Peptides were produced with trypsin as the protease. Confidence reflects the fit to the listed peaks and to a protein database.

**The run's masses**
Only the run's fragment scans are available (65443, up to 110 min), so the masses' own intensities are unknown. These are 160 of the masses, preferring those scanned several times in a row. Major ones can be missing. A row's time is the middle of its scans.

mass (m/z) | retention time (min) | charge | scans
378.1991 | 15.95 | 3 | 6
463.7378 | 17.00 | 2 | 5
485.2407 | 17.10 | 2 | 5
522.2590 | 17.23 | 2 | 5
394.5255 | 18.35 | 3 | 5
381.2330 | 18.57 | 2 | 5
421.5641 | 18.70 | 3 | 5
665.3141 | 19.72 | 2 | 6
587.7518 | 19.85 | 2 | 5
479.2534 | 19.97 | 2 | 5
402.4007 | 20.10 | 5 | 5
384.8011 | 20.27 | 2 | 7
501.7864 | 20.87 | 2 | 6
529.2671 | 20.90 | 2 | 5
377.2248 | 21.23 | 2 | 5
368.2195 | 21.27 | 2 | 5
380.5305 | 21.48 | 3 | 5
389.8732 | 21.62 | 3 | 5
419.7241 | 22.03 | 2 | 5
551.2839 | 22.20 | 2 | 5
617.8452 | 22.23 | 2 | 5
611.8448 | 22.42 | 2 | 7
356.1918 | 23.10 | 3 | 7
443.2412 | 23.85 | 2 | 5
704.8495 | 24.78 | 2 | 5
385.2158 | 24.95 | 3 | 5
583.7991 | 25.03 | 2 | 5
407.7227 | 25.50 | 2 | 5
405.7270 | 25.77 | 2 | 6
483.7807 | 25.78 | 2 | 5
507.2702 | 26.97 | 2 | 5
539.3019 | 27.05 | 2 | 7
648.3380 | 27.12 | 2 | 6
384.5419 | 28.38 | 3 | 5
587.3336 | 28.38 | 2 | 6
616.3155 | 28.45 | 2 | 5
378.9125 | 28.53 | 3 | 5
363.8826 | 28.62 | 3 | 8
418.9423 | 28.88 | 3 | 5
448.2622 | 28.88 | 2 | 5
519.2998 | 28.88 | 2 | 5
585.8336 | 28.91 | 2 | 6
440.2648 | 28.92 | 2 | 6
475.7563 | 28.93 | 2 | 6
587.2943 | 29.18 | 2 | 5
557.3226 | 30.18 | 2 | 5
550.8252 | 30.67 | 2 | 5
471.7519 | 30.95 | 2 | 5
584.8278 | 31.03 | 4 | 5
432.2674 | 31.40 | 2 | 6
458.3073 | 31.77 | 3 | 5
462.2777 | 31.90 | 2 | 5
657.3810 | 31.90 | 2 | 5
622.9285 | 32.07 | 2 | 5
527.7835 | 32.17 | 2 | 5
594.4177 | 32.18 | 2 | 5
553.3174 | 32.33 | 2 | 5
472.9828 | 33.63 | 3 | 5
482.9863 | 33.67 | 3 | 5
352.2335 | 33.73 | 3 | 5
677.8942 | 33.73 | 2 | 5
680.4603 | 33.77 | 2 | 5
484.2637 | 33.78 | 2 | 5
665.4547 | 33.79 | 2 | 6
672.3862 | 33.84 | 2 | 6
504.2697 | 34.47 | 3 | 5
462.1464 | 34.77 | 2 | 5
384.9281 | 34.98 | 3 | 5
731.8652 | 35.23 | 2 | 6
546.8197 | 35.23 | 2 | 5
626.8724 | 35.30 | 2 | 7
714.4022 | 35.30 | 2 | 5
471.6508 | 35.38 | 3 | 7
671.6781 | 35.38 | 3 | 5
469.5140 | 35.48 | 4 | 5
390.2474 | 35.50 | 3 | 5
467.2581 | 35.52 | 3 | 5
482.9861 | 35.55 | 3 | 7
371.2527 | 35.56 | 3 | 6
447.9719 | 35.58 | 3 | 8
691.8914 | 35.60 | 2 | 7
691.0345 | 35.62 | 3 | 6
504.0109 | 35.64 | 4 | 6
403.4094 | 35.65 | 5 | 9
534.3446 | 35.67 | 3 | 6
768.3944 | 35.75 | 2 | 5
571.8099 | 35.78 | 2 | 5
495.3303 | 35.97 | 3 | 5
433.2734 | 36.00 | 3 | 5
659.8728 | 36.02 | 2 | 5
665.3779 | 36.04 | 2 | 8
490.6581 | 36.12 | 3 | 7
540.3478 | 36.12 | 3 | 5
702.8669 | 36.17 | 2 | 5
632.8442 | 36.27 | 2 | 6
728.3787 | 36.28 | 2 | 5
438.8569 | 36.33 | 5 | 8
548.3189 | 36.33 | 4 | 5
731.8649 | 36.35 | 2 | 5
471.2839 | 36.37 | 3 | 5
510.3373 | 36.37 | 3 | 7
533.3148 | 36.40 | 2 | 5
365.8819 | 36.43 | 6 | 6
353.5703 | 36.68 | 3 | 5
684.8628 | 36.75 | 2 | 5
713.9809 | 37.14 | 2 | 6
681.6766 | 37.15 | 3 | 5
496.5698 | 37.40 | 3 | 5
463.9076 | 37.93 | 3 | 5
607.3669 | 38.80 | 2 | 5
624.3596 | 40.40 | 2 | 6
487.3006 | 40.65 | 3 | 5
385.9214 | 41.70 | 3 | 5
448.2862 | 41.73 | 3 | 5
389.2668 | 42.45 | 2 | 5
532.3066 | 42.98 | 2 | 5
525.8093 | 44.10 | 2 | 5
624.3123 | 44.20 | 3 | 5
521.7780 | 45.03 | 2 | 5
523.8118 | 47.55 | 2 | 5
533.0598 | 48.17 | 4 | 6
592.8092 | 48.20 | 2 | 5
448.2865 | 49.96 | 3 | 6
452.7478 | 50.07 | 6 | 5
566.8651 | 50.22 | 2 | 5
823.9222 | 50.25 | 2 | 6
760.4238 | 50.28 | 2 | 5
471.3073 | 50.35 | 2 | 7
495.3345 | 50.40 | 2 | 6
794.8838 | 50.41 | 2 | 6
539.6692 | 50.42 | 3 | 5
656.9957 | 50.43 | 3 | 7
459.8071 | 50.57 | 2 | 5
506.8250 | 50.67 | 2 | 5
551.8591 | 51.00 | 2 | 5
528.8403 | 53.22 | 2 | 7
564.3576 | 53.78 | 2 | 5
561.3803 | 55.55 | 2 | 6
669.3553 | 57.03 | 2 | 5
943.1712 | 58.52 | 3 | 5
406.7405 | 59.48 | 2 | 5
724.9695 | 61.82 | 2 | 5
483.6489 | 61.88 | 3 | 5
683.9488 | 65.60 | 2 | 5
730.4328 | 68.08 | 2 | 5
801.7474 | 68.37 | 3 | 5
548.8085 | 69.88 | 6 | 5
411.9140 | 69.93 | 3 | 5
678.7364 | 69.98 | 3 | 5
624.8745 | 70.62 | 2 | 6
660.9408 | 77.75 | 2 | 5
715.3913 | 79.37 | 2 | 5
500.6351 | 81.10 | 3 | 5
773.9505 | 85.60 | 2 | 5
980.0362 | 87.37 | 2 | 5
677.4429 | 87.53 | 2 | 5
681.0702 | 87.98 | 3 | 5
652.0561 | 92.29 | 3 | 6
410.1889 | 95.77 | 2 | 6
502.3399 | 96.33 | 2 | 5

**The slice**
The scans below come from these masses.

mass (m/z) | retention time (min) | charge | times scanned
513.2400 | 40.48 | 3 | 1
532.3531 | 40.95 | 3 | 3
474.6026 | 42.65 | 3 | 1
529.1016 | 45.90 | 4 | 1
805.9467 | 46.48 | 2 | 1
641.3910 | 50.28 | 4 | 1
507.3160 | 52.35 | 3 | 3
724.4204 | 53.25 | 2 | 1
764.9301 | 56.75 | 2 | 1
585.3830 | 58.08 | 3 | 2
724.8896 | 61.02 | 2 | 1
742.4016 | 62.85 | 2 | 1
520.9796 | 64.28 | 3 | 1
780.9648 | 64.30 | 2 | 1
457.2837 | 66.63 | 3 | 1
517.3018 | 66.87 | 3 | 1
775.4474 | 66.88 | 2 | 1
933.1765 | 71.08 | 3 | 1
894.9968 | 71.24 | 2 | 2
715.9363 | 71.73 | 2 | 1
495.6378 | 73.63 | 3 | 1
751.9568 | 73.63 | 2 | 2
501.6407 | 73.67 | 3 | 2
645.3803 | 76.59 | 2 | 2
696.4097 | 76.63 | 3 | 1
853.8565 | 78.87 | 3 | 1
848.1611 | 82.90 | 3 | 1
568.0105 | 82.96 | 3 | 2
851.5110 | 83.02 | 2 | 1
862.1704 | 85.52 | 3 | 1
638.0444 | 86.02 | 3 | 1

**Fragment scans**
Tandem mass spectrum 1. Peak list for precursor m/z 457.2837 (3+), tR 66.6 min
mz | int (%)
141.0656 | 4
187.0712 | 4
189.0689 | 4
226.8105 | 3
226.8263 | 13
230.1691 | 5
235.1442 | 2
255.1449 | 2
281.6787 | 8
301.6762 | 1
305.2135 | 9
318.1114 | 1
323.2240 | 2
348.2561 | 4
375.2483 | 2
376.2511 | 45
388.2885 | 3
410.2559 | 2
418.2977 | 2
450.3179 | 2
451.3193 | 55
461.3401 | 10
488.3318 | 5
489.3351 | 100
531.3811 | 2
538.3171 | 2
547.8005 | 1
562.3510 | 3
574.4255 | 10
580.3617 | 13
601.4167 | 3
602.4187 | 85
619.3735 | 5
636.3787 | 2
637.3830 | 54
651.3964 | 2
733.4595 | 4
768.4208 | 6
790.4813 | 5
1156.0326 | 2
Likeliest peptide: (tmtpro)-ALLMGEK(tmtpro)
Probability: 0.98
Peak annotations:
187.0712	internal GE
189.0689	internal MG
281.6787	y2-H2O^2
305.2135	tag ion
318.1114	internal MGE
348.2561	a1
376.2511	b1
451.3193	y1
461.3401	a2
489.3351	b2
562.3510	y2-H2O
574.4255	a3
580.3617	y2
602.4187	b3
619.3735	y3-H2O
637.3830	y3
733.4595	b4
768.4208	y4
790.4813	b5

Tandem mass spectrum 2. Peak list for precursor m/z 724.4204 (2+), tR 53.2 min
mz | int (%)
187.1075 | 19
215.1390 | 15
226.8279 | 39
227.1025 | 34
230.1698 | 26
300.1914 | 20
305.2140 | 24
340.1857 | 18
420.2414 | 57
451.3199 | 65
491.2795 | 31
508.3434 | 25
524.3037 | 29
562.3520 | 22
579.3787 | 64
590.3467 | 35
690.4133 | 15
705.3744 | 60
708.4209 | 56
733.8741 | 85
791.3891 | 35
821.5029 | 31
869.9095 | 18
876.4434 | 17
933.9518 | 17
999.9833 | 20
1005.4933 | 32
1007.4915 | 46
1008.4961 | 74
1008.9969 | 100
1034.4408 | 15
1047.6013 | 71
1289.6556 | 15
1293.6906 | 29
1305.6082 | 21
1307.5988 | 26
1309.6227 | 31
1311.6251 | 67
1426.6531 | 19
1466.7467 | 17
Likeliest peptide: unassigned

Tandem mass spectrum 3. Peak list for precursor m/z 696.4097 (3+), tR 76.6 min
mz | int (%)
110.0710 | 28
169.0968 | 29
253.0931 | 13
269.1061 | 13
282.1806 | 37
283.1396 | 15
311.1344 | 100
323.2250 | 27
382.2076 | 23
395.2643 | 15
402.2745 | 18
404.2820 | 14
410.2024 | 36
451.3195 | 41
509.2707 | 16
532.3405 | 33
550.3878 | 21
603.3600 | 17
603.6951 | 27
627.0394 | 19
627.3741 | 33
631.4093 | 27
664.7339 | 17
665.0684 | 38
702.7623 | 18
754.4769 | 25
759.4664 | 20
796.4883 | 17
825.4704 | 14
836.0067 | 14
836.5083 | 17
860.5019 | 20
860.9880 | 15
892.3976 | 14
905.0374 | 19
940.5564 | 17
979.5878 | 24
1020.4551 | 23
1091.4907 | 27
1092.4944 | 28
Likeliest peptide: (tmtpro)-VQVQTFTPQGFVK(tmtpro)
Probability: 0.99
Peak annotations:
283.1396	internal PQG
404.2820	b1
451.3195	y1
532.3405	b2
550.3878	y2
631.4093	b3
754.4769	y4
759.4664	b4
979.5878	y6

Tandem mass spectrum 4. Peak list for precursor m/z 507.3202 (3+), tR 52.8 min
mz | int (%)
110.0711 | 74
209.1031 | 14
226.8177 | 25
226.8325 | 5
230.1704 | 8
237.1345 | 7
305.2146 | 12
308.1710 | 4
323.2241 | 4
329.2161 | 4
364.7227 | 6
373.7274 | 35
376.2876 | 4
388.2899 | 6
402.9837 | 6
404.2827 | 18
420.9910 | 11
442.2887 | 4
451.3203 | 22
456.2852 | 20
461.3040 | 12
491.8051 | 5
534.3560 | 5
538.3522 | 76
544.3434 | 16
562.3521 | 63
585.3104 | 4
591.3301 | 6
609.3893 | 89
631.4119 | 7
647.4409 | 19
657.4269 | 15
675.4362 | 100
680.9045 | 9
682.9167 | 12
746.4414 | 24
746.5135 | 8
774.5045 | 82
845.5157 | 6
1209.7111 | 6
Likeliest peptide: (tmtpro)-VGTLVHASK(tmtpro)
Probability: 0.99
Peak annotations:
110.0711	imm. H
209.1031	internal HA
237.1345	internal VH
305.2146	tag ion
308.1710	internal VHA
364.7227	y4-H2O^2
373.7274	y4^2
376.2876	a1
404.2827	b1
451.3203	y1
456.2852	b6^2
461.3040	b2
491.8051	b7^2
534.3560	a3
538.3522	y2
544.3434	b3-H2O
562.3521	b3
609.3893	y3
647.4409	a4
657.4269	b4-H2O
675.4362	b4
746.4414	y4
746.5135	a5
774.5045	b5
845.5157	y5

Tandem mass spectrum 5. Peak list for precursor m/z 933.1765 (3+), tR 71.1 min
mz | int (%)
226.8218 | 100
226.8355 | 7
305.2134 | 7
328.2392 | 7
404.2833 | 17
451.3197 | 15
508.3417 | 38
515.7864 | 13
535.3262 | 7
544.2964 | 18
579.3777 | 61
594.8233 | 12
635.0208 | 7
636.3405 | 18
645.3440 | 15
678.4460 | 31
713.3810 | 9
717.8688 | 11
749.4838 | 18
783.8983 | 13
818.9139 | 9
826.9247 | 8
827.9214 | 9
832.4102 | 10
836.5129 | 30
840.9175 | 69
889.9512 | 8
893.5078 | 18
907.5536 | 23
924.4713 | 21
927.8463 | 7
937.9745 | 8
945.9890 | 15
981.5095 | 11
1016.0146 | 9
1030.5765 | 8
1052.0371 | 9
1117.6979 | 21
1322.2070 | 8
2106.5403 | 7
Likeliest peptide: (tmtpro)-VMTVGTHGTTYGGNPLASAVAGK(tmtpro)
Probability: 0.99
Peak annotations:
305.2134	tag ion
404.2833	b1
451.3197	y1
508.3417	y2
515.7864	b7^2
535.3262	b2
544.2964	b8^2
579.3777	y3
594.8233	b9^2
636.3405	b10-H2O^2
645.3440	b10^2
678.4460	y4
717.8688	b11-H2O^2
749.4838	y5
783.8983	b13^2
832.4102	b14-NH3^2
836.5129	y6
840.9175	b14^2
893.5078	b6
907.5536	y7
945.9890	b16^2
981.5095	b17^2
1016.0146	b18-H2O^2
1030.5765	b7
1052.0371	b19-NH3^2
1117.6979	y9

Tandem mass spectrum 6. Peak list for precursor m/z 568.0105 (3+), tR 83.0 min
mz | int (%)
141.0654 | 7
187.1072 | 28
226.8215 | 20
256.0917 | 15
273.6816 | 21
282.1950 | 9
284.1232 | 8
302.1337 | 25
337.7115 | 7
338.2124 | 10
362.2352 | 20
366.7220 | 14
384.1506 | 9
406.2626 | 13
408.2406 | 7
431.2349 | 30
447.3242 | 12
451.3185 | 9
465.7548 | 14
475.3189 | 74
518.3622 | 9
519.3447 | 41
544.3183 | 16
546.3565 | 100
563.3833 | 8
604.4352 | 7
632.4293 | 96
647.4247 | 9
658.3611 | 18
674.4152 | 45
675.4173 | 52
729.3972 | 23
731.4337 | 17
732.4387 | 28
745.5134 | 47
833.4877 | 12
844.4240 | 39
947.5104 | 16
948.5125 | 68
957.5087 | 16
Likeliest peptide: (tmtpro)-TLLIIDANLGQAR
Probability: 0.99
Peak annotations:
406.2626	b1
431.2349	y4
519.3447	b2
544.3183	y5
604.4352	a3
632.4293	b3
658.3611	y6
729.3972	y7
745.5134	b4
844.4240	y8
957.5087	y9

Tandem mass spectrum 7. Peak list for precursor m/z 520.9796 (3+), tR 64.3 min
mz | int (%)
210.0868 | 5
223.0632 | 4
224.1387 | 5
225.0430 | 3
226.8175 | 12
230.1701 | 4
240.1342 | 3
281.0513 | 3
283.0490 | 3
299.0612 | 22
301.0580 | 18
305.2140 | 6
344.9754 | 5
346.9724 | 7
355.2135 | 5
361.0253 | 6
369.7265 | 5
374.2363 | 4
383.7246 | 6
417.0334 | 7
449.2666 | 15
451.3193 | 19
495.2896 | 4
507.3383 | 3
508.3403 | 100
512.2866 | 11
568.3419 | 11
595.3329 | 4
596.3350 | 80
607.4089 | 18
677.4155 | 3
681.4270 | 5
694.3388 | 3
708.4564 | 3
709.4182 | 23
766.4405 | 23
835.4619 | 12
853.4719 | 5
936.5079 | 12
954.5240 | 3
Likeliest peptide: (tmtpro)-SGFLGSTVGK(tmtpro)
Probability: 0.99
Peak annotations:
305.2140	tag ion
449.2666	b2
451.3193	y1
508.3403	y2
568.3419	a3
596.3350	b3
607.4089	y3
681.4270	a4
708.4564	y4
709.4182	b4
766.4405	b5
835.4619	b6-H2O
853.4719	b6
936.5079	b7-H2O
954.5240	b7

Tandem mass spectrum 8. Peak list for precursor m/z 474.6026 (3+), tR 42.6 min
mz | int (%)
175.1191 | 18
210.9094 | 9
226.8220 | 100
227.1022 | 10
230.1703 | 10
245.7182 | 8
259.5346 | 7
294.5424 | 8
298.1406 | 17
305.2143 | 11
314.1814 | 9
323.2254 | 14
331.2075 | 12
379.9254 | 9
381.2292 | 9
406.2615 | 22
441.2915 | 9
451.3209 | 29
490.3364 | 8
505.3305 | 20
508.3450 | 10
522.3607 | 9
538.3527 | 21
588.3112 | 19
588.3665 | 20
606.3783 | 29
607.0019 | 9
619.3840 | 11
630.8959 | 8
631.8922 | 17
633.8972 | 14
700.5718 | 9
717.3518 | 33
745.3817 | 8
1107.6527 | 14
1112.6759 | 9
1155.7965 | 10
Likeliest peptide: (tmtpro)-TVTVEEQGVR
Probability: 0.99
Peak annotations:
175.1191	y1
305.2143	tag ion
314.1814	y3-NH3
331.2075	y3
406.2615	b1
505.3305	b2
588.3112	y5
588.3665	b3-H2O
606.3783	b3
717.3518	y6

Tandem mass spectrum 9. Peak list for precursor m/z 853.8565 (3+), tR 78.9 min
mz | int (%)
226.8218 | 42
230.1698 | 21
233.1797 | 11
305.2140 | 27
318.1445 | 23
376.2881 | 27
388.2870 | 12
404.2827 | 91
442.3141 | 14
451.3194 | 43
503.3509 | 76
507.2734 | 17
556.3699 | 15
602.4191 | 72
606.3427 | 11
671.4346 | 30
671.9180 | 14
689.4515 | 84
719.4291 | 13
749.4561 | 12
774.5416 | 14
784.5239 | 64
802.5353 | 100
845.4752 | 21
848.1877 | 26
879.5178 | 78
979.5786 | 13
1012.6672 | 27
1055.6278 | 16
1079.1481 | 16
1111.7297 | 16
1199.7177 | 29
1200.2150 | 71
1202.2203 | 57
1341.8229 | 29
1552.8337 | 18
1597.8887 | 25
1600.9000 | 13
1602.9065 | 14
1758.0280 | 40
Likeliest peptide: (tmtpro)-VVVSLPYGVTEVEK(tmtpro)K(tmtpro)
Probability: 0.99
Peak annotations:
305.2140	tag ion
318.1445	internal PYG
376.2881	a1
404.2827	b1
442.3141	y2^2
451.3194	y1
503.3509	b2
556.3699	y4^2
602.4191	b3
671.4346	b4-H2O
689.4515	b4
719.4291	y14^3
749.4561	y8^2
774.5416	a5
784.5239	b5-H2O
802.5353	b5
848.1877	prec-NH3^3
879.5178	y10^2
979.5786	y12^2
1012.6672	y3
1111.7297	y4
1341.8229	y6
1758.0280	y10

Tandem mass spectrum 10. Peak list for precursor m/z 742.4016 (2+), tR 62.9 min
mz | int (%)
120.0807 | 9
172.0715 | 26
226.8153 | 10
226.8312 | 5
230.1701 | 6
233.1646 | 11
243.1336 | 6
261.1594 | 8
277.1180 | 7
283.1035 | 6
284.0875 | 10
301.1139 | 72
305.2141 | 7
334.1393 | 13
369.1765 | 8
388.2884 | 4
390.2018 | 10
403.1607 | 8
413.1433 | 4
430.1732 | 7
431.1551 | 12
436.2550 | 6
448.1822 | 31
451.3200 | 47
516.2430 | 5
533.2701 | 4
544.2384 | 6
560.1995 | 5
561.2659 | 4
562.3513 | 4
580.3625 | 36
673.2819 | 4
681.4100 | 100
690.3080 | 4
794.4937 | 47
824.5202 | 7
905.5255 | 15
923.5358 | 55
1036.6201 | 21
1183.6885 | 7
Likeliest peptide: NGEFIEITEK(tmtpro)
Probability: 0.99
Peak annotations:
120.0807	imm. F
172.0715	b2
233.1646	internal FI-CO
243.1336	internal IE
261.1594	internal FI
277.1180	internal EF
283.1035	b3-H2O
284.0875	b3-NH3
301.1139	b3
305.2141	tag ion
334.1393	internal GEF
390.2018	internal EFI
430.1732	b4-H2O
431.1551	b4-NH3
448.1822	b4
451.3200	y1
533.2701	a5
544.2384	b5-NH3
561.2659	b5
562.3513	y2-H2O
580.3625	y2
673.2819	b6-NH3
681.4100	y3
690.3080	b6
794.4937	y4
905.5255	y5-H2O
923.5358	y5
1036.6201	y6
1183.6885	y7

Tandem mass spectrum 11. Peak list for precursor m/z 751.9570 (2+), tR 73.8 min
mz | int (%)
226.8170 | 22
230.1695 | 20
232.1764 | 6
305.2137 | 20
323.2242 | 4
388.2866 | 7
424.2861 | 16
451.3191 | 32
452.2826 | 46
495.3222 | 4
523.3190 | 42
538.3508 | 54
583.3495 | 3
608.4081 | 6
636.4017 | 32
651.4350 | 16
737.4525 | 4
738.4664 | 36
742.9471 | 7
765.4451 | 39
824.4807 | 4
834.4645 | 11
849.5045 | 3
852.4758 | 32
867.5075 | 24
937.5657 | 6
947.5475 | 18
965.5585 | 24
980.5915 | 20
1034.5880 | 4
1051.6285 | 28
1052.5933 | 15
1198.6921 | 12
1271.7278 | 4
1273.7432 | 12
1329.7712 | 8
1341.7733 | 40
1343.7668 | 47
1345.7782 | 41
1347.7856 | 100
Likeliest peptide: (tmtpro)-FALESISK(tmtpro)
Probability: 0.99
Peak annotations:
305.2137	tag ion
424.2861	a1
451.3191	y1
452.2826	b1
495.3222	a2
523.3190	b2
538.3508	y2
608.4081	a3
636.4017	b3
651.4350	y3
737.4525	a4
738.4664	y4
742.9471	prec-H2O^2
765.4451	b4
824.4807	a5
834.4645	b5-H2O
849.5045	y5-H2O
852.4758	b5
867.5075	y5
937.5657	a6
947.5475	b6-H2O
965.5585	b6
980.5915	y6
1034.5880	b7-H2O
1051.6285	y7
1052.5933	b7

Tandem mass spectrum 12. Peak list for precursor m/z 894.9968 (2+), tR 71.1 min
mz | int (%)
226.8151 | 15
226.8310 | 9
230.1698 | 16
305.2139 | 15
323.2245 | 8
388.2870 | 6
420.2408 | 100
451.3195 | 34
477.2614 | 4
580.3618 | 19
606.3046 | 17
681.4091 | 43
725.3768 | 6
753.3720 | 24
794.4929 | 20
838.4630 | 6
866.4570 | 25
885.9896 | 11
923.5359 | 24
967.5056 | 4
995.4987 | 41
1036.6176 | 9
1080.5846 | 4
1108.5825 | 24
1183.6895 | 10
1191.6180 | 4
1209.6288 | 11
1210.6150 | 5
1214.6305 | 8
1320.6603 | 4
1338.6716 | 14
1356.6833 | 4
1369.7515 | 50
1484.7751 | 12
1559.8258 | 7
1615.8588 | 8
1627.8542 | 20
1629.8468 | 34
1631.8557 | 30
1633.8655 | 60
Relative to scan 10, this peptide measures about 305.19 Da heavier. The peaks in common include that scan's y1, y2, y3, y4, y5, y6 and y7. Shifted by that mass: scan 10's b2 to 477.2614, b3 to 606.3046, b4 to 753.3720, b5 to 866.4570, b6 to 995.4987.
Likeliest peptide: (tmtpro)-N(deam)GEFIEITEK(tmtpro)
Probability: 0.99
Peak annotations:
305.2139	tag ion
420.2408	b1
451.3195	y1
477.2614	b2
580.3618	y2
606.3046	b3
681.4091	y3
725.3768	a4
753.3720	b4
794.4929	y4
838.4630	a5
866.4570	b5
885.9896	prec-H2O^2
923.5359	y5
967.5056	a6
995.4987	b6
1036.6176	y6
1080.5846	a7
1108.5825	b7
1183.6895	y7
1191.6180	b8-H2O
1209.6288	b8
1320.6603	b9-H2O
1338.6716	b9
1369.7515	y9

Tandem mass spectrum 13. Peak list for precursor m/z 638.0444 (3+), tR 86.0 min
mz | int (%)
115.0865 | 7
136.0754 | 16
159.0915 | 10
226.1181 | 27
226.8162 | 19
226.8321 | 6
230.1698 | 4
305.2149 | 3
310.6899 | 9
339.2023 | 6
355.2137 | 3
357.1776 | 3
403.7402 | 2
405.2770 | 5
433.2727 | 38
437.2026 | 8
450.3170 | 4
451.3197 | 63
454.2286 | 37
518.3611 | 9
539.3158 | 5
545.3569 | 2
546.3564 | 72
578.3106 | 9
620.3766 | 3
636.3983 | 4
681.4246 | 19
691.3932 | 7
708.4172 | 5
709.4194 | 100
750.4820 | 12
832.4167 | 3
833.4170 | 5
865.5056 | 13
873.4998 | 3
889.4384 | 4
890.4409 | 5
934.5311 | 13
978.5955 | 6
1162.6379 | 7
Likeliest peptide: (tmtpro)-QLYPQLDLWK(tmtpro)
Probability: 0.99
Peak annotations:
136.0754	imm. Y
159.0915	imm. W
226.1181	internal PQ
305.2149	tag ion
310.6899	y2-NH3^2
339.2023	internal PQL
357.1776	internal QLD
405.2770	a1
433.2727	b1
451.3197	y1
454.2286	internal PQLD
518.3611	a2
546.3564	b2
620.3766	y2-NH3
681.4246	a3
709.4194	b3
750.4820	y3
865.5056	y4
934.5311	b5
978.5955	y5
1162.6379	b7

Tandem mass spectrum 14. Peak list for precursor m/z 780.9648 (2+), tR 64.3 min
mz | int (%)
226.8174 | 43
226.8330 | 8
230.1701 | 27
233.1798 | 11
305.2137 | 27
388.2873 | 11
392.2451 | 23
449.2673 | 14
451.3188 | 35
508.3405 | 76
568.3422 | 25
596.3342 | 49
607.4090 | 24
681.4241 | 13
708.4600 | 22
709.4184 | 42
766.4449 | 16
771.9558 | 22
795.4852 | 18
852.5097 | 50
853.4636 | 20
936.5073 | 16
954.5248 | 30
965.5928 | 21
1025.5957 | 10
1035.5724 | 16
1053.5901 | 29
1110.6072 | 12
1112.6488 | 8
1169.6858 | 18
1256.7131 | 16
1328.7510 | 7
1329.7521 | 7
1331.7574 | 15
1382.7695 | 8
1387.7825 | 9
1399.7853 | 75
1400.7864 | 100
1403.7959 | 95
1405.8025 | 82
The same neutral mass as scan 7, in a different charge state and at about the same time. The peaks in common include scan 7's b4, b5, b6, b7, y1, y2, y3 and y4.
Likeliest peptide: (tmtpro)-SGFLGSTVGK(tmtpro)
Probability: 0.99
Peak annotations:
305.2137	tag ion
392.2451	b1
449.2673	b2
451.3188	y1
508.3405	y2
568.3422	a3
596.3342	b3
607.4090	y3
681.4241	a4
708.4600	y4
709.4184	b4
766.4449	b5
771.9558	prec-H2O^2
795.4852	y5
852.5097	y6
853.4636	b6
936.5073	b7-H2O
954.5248	b7
965.5928	y7
1025.5957	a8
1035.5724	b8-H2O
1053.5901	b8
1110.6072	b9
1169.6858	y9

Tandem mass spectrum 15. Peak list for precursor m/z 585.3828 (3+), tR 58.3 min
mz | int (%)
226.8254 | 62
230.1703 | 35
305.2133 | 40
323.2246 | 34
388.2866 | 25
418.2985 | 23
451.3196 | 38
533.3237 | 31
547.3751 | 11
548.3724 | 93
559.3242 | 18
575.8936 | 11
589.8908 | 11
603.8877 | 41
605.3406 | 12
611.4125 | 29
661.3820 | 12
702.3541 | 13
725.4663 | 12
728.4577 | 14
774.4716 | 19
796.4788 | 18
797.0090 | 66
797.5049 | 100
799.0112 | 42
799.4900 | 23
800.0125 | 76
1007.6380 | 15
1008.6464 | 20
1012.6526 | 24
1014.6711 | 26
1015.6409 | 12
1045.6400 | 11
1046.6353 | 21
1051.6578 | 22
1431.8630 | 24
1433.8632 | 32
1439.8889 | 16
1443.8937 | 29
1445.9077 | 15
Likeliest peptide: (tmtpro)-LDAGLK(tmtpro)PK(tmtpro)
Probability: 0.99
Peak annotations:
305.2133	tag ion
418.2985	b1
451.3196	y1
533.3237	b2
548.3724	y2
575.8936	y5^2
603.8877	b6^2
611.4125	y6^2
661.3820	b4
774.4716	b5

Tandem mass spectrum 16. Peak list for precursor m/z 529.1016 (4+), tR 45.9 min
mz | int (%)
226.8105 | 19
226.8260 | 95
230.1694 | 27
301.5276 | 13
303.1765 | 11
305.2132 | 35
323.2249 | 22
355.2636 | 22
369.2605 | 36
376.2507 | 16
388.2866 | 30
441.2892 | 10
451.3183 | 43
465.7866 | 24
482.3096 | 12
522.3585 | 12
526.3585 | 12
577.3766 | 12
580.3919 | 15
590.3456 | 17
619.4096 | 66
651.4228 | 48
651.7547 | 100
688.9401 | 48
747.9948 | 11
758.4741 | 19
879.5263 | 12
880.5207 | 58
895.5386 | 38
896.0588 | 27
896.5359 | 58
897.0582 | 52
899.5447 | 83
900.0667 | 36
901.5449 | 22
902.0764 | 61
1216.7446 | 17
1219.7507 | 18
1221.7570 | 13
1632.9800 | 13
Likeliest peptide: (tmtpro)-K(tmtpro)PEVK(tmtpro)PAK(tmtpro)
Probability: 0.99
Peak annotations:
305.2132	tag ion
369.2605	b1^2
451.3183	y1
482.3096	b3^2
522.3585	y2
526.3585	y4^2
619.4096	y3
688.9401	y7^2
747.9948	b5^2

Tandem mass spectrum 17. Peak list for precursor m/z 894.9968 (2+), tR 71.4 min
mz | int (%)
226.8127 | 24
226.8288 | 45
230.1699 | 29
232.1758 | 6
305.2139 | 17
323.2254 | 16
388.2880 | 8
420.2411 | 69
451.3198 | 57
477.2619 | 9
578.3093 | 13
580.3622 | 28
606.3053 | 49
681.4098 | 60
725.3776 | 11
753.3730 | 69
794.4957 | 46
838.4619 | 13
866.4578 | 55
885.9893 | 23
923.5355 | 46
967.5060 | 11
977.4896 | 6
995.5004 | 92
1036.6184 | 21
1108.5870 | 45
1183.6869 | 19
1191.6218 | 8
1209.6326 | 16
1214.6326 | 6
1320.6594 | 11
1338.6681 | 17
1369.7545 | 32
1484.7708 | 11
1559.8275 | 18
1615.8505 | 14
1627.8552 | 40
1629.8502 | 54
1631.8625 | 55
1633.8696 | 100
Same precursor as scan 12 and at about the same time. Recurring here: scan 12's y1, y2, y3, y4, y5, y6, y7 and y9.
Likeliest peptide: (tmtpro)-N(deam)GEFIEITEK(tmtpro)
Probability: 0.99
Peak annotations:
305.2139	tag ion
420.2411	b1
451.3198	y1
477.2619	b2
578.3093	a3
580.3622	y2
606.3053	b3
681.4098	y3
725.3776	a4
753.3730	b4
794.4957	y4
838.4619	a5
866.4578	b5
885.9893	prec-H2O^2
923.5355	y5
967.5060	a6
977.4896	b6-H2O
995.5004	b6
1036.6184	y6
1108.5870	b7
1183.6869	y7
1191.6218	b8-H2O
1209.6326	b8
1320.6594	b9-H2O
1338.6681	b9
1369.7545	y9

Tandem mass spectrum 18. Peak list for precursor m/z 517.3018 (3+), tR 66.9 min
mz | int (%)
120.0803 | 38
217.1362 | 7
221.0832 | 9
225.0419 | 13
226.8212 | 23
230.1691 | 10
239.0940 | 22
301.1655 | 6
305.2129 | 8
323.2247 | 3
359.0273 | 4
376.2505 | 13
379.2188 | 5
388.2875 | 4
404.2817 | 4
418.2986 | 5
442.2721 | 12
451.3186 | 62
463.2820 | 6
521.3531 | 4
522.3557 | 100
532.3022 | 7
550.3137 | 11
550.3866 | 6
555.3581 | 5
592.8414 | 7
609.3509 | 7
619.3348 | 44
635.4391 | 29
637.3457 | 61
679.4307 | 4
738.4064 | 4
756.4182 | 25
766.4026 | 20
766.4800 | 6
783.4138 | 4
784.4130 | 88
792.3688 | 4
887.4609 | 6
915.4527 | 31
Likeliest peptide: (tmtpro)-ASSSFMLAK(tmtpro)
Probability: 0.99
Peak annotations:
120.0803	imm. F
305.2129	tag ion
376.2505	b1
451.3186	y1
463.2820	b2
522.3557	y2
532.3022	b3-H2O
550.3137	b3
609.3509	a4
619.3348	b4-H2O
635.4391	y3
637.3457	b4
756.4182	a5
766.4026	b5-H2O
766.4800	y4
784.4130	b5
887.4609	a6
915.4527	b6

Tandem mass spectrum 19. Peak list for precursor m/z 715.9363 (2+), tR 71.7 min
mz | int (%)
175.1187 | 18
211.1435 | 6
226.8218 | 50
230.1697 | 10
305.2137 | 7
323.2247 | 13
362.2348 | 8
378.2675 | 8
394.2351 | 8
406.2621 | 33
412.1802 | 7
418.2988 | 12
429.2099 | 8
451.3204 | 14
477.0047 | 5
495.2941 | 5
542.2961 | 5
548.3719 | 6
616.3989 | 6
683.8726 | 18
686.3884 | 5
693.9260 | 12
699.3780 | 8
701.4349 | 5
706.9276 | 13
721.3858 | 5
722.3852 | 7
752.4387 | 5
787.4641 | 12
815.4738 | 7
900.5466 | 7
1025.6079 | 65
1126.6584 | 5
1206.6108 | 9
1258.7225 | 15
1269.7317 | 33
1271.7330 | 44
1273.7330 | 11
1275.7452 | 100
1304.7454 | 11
Likeliest peptide: (tmtpro)-TPLNGIVGLSR
Probability: 0.99
Peak annotations:
175.1187	y1
305.2137	tag ion
378.2675	a1
406.2621	b1
495.2941	internal PLNGI
616.3989	b3
701.4349	y7
706.9276	prec-H2O^2
787.4641	b5
815.4738	y8
900.5466	b6
1025.6079	y10

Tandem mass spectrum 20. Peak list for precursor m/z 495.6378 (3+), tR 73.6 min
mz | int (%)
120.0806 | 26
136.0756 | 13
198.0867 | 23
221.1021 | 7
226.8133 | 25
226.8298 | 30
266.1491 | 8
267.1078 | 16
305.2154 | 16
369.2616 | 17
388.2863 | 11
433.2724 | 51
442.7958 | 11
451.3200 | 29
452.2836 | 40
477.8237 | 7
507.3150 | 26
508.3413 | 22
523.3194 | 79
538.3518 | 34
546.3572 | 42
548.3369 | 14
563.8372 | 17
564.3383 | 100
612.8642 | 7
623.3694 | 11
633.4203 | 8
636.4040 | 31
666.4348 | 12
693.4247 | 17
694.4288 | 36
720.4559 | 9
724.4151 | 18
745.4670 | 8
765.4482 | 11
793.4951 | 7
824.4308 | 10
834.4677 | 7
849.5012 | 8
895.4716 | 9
Relative to scan 11, this peptide measures about 18.01 Da lighter. Recurring here: that scan's b1, b2, b3, b4, y1 and y2. Moved by the same mass: scan 11's b5 to 834.4677, y4 to 720.4559, y5 to 849.5012.
Likeliest peptide: (tmtpro)-FALES(-h2o)ISK(tmtpro)
Probability: 0.80
Peak annotations:
120.0806	imm. F
305.2154	tag ion
451.3200	y1
452.2836	b1
523.3194	b2
538.3518	y2
633.4203	y3-H2O
636.4040	b3
720.4559	y4
765.4482	b4
834.4677	b5
849.5012	y5

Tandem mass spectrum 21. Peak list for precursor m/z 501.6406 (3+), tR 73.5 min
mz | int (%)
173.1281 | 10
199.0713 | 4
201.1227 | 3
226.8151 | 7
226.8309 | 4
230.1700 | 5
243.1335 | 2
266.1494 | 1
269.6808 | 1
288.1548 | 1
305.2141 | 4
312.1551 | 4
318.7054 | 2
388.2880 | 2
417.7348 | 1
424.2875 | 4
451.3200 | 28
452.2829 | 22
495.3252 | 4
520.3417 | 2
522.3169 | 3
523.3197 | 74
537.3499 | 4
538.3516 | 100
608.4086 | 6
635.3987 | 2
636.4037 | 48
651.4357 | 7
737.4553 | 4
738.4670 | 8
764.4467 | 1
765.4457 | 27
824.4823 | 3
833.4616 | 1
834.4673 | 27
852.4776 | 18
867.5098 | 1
The same neutral mass as scan 11, at another charge and at about the same time. Shared peaks include scan 11's b3, b4, b5, y1, y2, y3, y4 and y5.
Likeliest peptide: (tmtpro)-FALESISK(tmtpro)
Probability: 0.99
Peak annotations:
173.1281	internal SI-CO
201.1227	internal SI
243.1335	internal LE
269.6808	y2^2
288.1548	internal SIS
305.2141	tag ion
424.2875	a1
451.3200	y1
452.2829	b1
495.3252	a2
520.3417	y2-H2O
523.3197	b2
538.3516	y2
608.4086	a3
636.4037	b3
651.4357	y3
737.4553	a4
738.4670	y4
765.4457	b4
824.4823	a5
834.4673	b5-H2O
852.4776	b5
867.5098	y5

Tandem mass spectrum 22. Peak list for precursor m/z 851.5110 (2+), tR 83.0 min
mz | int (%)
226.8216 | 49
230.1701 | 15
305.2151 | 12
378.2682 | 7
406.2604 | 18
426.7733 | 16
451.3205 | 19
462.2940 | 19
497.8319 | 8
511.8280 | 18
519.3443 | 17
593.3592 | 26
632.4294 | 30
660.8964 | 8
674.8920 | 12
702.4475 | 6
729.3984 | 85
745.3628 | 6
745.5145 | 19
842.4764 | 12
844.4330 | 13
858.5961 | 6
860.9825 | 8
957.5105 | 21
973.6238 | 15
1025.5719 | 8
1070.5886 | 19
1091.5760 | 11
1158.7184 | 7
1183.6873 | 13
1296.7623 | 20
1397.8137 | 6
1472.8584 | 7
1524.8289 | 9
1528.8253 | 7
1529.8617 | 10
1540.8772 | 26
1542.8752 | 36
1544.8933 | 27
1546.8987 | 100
The same neutral mass as scan 6, at another charge and at about the same time. Recurring here: that scan's b1, b2, b3, b4, y7, y8 and y9.
Likeliest peptide: (tmtpro)-TLLIIDANLGQAR
Probability: 0.99
Peak annotations:
305.2151	tag ion
378.2682	a1
406.2604	b1
519.3443	b2
632.4294	b3
729.3984	y7
745.5145	b4
844.4330	y8
858.5961	b5
957.5105	y9
973.6238	b6
1070.5886	y10
1183.6873	y11
1296.7623	y12

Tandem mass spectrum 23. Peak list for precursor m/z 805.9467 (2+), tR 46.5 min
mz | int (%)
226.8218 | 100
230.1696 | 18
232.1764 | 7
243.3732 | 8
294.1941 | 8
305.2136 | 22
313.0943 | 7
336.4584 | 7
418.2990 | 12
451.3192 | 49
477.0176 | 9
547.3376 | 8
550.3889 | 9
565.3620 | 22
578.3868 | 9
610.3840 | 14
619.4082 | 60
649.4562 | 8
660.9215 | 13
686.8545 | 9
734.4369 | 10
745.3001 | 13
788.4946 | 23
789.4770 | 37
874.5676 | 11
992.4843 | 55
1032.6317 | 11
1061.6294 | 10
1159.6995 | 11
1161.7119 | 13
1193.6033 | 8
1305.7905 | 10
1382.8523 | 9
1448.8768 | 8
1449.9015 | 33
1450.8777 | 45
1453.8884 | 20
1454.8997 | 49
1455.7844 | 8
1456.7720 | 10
Likeliest peptide: (tmtpro)-LENSEDPAK(tmtpro)
Probability: 0.98
Peak annotations:
305.2136	tag ion
418.2990	b1
451.3192	y1
547.3376	b2
619.4082	y3
734.4369	y4
992.4843	b6
1193.6033	y8

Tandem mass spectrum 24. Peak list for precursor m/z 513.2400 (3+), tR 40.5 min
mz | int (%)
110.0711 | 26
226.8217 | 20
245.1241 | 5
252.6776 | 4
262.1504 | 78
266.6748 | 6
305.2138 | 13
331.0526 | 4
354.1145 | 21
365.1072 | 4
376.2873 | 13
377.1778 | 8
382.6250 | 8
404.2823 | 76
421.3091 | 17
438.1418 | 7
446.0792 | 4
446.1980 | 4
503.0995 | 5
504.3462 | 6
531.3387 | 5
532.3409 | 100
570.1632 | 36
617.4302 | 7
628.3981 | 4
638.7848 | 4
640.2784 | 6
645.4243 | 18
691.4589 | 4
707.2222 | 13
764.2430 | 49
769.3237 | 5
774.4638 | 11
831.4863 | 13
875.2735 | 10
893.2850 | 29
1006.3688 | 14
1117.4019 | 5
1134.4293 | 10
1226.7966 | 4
Likeliest peptide: unassigned

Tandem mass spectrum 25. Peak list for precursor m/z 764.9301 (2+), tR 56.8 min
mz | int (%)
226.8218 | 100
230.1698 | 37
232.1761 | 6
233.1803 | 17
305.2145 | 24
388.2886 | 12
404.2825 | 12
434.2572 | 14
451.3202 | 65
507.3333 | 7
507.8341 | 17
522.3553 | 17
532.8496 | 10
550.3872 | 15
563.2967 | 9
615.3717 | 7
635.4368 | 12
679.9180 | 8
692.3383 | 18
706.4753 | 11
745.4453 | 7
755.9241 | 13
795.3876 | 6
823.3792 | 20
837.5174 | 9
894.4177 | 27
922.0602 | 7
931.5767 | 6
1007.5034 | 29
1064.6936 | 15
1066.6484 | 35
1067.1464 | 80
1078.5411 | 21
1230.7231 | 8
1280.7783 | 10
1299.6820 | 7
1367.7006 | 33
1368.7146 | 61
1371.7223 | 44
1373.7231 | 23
Likeliest peptide: (tmtpro)-EEEMALAK(tmtpro)
Probability: 0.99
Peak annotations:
305.2145	tag ion
434.2572	b1
451.3202	y1
522.3553	y2
563.2967	b2
635.4368	y3
692.3383	b3
706.4753	y4
755.9241	prec-H2O^2
795.3876	a4
823.3792	b4
837.5174	y5
894.4177	b5
1007.5034	b6
1078.5411	b7

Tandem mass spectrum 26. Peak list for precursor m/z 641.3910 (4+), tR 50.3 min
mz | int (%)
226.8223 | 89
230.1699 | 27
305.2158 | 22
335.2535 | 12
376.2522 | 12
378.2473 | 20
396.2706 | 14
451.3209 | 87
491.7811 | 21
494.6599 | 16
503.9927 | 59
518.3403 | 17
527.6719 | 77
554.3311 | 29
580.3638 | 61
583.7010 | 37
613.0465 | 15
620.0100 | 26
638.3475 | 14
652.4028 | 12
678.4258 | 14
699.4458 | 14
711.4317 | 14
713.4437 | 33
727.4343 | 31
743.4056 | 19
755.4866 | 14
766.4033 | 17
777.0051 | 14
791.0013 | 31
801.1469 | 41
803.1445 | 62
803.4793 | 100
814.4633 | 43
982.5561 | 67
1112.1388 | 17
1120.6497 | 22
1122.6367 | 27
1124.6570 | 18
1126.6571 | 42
Likeliest peptide: (tmtpro)-PK(tmtpro)K(tmtpro)NEAPASFEK(tmtpro)
Probability: 0.99
Peak annotations:
305.2158	tag ion
451.3209	y1
491.7811	y6^2
503.9927	b5^3
527.6719	b6^3
580.3638	y2
583.7010	b8^3
727.4343	y3
755.4866	b5^2
791.0013	b6^2
814.4633	y4
982.5561	y6

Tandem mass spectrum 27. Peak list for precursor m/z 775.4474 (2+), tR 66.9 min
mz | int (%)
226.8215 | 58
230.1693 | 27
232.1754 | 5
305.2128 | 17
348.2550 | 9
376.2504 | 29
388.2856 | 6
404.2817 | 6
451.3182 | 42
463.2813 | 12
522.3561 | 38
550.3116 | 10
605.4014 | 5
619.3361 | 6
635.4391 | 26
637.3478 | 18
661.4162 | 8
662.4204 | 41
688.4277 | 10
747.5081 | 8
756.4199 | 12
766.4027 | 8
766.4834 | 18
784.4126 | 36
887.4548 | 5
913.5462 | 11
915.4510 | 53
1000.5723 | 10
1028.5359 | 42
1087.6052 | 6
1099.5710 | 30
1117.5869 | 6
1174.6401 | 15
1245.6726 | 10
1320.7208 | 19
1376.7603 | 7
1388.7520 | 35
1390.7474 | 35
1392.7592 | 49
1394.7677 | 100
The same neutral mass as scan 18, at another charge and at about the same time. Shared peaks include that scan's b3, b4, b5, b6, y1, y2, y3 and y4.
Likeliest peptide: (tmtpro)-ASSSFMLAK(tmtpro)
Probability: 0.99
Peak annotations:
305.2128	tag ion
348.2550	a1
376.2504	b1
451.3182	y1
463.2813	b2
522.3561	y2
550.3116	b3
619.3361	b4-H2O
635.4391	y3
637.3478	b4
756.4199	a5
766.4027	b5-H2O
766.4834	y4
784.4126	b5
887.4548	a6
913.5462	y5
915.4510	b6
1000.5723	y6
1028.5359	b7
1087.6052	y7
1099.5710	b8
1174.6401	y8

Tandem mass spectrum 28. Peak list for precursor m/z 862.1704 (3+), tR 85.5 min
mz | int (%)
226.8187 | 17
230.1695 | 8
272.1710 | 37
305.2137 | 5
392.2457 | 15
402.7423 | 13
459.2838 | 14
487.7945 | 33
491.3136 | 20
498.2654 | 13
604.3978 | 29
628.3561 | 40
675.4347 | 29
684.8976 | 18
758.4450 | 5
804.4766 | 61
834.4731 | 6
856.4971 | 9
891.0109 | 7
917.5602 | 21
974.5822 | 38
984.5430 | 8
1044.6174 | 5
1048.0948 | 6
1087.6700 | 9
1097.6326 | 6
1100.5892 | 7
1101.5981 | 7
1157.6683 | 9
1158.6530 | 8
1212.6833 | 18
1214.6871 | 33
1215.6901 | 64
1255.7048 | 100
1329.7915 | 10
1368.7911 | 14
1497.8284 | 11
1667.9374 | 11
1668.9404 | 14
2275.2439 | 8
Likeliest peptide: (tmtpro)-SVLAELGLELPGGNK(tmtpro)PEPR
Probability: 0.99
Peak annotations:
272.1710	y2
305.2137	tag ion
392.2457	b1
491.3136	b2
498.2654	y4
604.3978	b3
628.3561	y9^2
675.4347	b4
684.8976	y10^2
758.4450	internal PGGNK(tmtpro)
804.4766	b5
834.4731	y13^2
856.4971	prec-NH3^3
891.0109	y14^2
917.5602	b6
974.5822	b7
1044.6174	y6
1087.6700	b8
1158.6530	y8
1255.7048	y9
1329.7915	b10
1368.7911	y10
1497.8284	y11
1667.9374	y13
1668.9404	y13+i

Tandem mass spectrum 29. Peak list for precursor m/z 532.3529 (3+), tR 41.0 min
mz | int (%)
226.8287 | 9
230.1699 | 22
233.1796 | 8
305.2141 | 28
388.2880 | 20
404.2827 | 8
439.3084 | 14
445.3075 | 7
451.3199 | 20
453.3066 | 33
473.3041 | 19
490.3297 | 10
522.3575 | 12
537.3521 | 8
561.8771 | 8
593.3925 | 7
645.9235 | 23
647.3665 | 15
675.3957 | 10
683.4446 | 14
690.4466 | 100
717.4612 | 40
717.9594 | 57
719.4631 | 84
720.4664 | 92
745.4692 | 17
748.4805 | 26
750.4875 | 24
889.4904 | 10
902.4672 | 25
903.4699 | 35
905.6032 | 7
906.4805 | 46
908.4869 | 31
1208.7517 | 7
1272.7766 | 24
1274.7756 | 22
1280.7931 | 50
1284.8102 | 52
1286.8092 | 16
Likeliest peptide: (tmtpro)-PAK(tmtpro)PAAK(tmtpro)
Probability: 0.85
Peak annotations:
305.2141	tag ion
445.3075	a2
451.3199	y1
453.3066	b3^2
473.3041	b2
522.3575	y2
537.3521	b5^2
561.8771	y5^2
593.3925	y3
690.4466	y4
905.6032	b3

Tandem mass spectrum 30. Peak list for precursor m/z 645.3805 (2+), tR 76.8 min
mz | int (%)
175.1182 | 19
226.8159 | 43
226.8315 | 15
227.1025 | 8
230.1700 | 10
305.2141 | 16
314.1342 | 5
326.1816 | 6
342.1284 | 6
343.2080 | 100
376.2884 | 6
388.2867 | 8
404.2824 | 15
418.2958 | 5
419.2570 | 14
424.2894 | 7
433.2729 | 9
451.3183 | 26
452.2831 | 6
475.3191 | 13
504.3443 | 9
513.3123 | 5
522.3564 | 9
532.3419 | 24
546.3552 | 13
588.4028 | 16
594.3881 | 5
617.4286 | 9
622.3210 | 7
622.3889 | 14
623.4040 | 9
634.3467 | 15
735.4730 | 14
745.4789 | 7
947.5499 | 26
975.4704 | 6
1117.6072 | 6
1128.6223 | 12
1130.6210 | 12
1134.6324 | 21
Likeliest peptide: (tmtpro)-FGLLPDPAR
Probability: 0.95
Peak annotations:
175.1182	y1
305.2141	tag ion
326.1816	y3-NH3
343.2080	y3
424.2894	a1
452.2831	b1
594.3881	a3
622.3889	b3
735.4730	b4
947.5499	b6

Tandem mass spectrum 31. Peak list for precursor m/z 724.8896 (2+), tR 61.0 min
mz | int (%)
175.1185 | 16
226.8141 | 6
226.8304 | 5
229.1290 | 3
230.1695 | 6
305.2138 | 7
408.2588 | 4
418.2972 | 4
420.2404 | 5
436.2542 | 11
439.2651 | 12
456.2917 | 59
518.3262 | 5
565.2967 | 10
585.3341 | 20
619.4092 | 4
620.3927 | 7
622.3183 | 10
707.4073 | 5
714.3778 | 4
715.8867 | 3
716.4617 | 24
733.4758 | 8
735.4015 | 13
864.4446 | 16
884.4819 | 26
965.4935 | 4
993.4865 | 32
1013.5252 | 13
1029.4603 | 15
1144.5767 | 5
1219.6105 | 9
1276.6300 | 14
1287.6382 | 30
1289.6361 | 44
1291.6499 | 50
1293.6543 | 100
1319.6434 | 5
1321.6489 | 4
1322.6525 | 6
Likeliest peptide: (tmtpro)-MEGIEEPLAR
Probability: 0.99
Peak annotations:
175.1185	y1
229.1290	y2-NH3
305.2138	tag ion
408.2588	a1
436.2542	b1
439.2651	y4-NH3
456.2917	y4
565.2967	b2
585.3341	y5
622.3183	b3
707.4073	a4
714.3778	y6
715.8867	prec-H2O^2
735.4015	b4
864.4446	b5
884.4819	y8
965.4935	a6
993.4865	b6
1013.5252	y9
Probably mixed in: (tmtpro)-ITTLPPAK(tmtpro) (2+, m/z 724.97): y3 619.4092, b3 620.3927, y4 716.4617, b4 733.4758

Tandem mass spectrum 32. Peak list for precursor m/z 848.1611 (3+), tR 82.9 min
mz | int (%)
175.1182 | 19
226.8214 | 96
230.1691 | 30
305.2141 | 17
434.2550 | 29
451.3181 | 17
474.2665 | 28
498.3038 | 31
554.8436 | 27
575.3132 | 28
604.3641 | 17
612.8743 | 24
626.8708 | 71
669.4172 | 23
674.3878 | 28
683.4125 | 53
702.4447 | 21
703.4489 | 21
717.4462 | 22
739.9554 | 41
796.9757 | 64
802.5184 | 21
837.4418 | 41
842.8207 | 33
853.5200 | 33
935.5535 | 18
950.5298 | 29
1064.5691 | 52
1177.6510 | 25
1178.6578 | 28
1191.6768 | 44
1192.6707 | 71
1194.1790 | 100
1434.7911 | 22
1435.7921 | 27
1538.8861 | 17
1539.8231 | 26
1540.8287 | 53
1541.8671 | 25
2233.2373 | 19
Likeliest peptide: (tmtpro)-EK(tmtpro)ELGSIINLYVTPTTR
Probability: 0.99
Peak annotations:
175.1182	y1
305.2141	tag ion
434.2550	b1
474.2665	y4
498.3038	b3^2
554.8436	b4^2
575.3132	y5
626.8708	b6^2
683.4125	b7^2
739.9554	b8^2
796.9757	b9^2
837.4418	y7
853.5200	b10^2
950.5298	y8
1064.5691	y9
1177.6510	y10
1178.6578	y10+i
1434.7911	y13
1435.7921	y13+i

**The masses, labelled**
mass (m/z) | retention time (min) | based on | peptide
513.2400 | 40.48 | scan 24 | unassigned
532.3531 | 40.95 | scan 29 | (tmtpro)-PAK(tmtpro)PAAK(tmtpro)
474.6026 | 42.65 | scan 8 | (tmtpro)-TVTVEEQGVR
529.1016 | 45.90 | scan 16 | (tmtpro)-K(tmtpro)PEVK(tmtpro)PAK(tmtpro)
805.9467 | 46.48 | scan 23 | (tmtpro)-LENSEDPAK(tmtpro)
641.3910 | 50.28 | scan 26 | (tmtpro)-PK(tmtpro)K(tmtpro)NEAPASFEK(tmtpro)
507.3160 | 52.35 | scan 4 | (tmtpro)-VGTLVHASK(tmtpro)
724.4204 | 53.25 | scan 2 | unassigned
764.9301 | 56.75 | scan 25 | (tmtpro)-EEEMALAK(tmtpro)
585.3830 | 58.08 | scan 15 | (tmtpro)-LDAGLK(tmtpro)PK(tmtpro)
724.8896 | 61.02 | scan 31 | (tmtpro)-MEGIEEPLAR
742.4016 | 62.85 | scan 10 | NGEFIEITEK(tmtpro)
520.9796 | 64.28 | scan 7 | (tmtpro)-SGFLGSTVGK(tmtpro)
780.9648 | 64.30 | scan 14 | (tmtpro)-SGFLGSTVGK(tmtpro)
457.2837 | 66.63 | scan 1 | (tmtpro)-ALLMGEK(tmtpro)
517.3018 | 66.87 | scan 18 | (tmtpro)-ASSSFMLAK(tmtpro)
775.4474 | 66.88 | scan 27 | (tmtpro)-ASSSFMLAK(tmtpro)
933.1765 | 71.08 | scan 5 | (tmtpro)-VMTVGTHGTTYGGNPLASAVAGK(tmtpro)
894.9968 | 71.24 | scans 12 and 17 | (tmtpro)-N(deam)GEFIEITEK(tmtpro)
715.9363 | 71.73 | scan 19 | (tmtpro)-TPLNGIVGLSR
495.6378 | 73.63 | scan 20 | (tmtpro)-FALES(-h2o)ISK(tmtpro) (uncertain)
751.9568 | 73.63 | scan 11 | (tmtpro)-FALESISK(tmtpro)
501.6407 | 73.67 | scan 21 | (tmtpro)-FALESISK(tmtpro)
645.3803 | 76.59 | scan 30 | (tmtpro)-FGLLPDPAR
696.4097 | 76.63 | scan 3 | (tmtpro)-VQVQTFTPQGFVK(tmtpro)
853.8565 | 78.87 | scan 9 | (tmtpro)-VVVSLPYGVTEVEK(tmtpro)K(tmtpro)
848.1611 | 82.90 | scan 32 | (tmtpro)-EK(tmtpro)ELGSIINLYVTPTTR
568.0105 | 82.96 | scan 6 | (tmtpro)-TLLIIDANLGQAR
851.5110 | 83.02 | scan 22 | (tmtpro)-TLLIIDANLGQAR
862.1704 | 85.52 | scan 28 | (tmtpro)-SVLAELGLELPGGNK(tmtpro)PEPR
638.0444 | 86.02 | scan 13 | (tmtpro)-QLYPQLDLWK(tmtpro)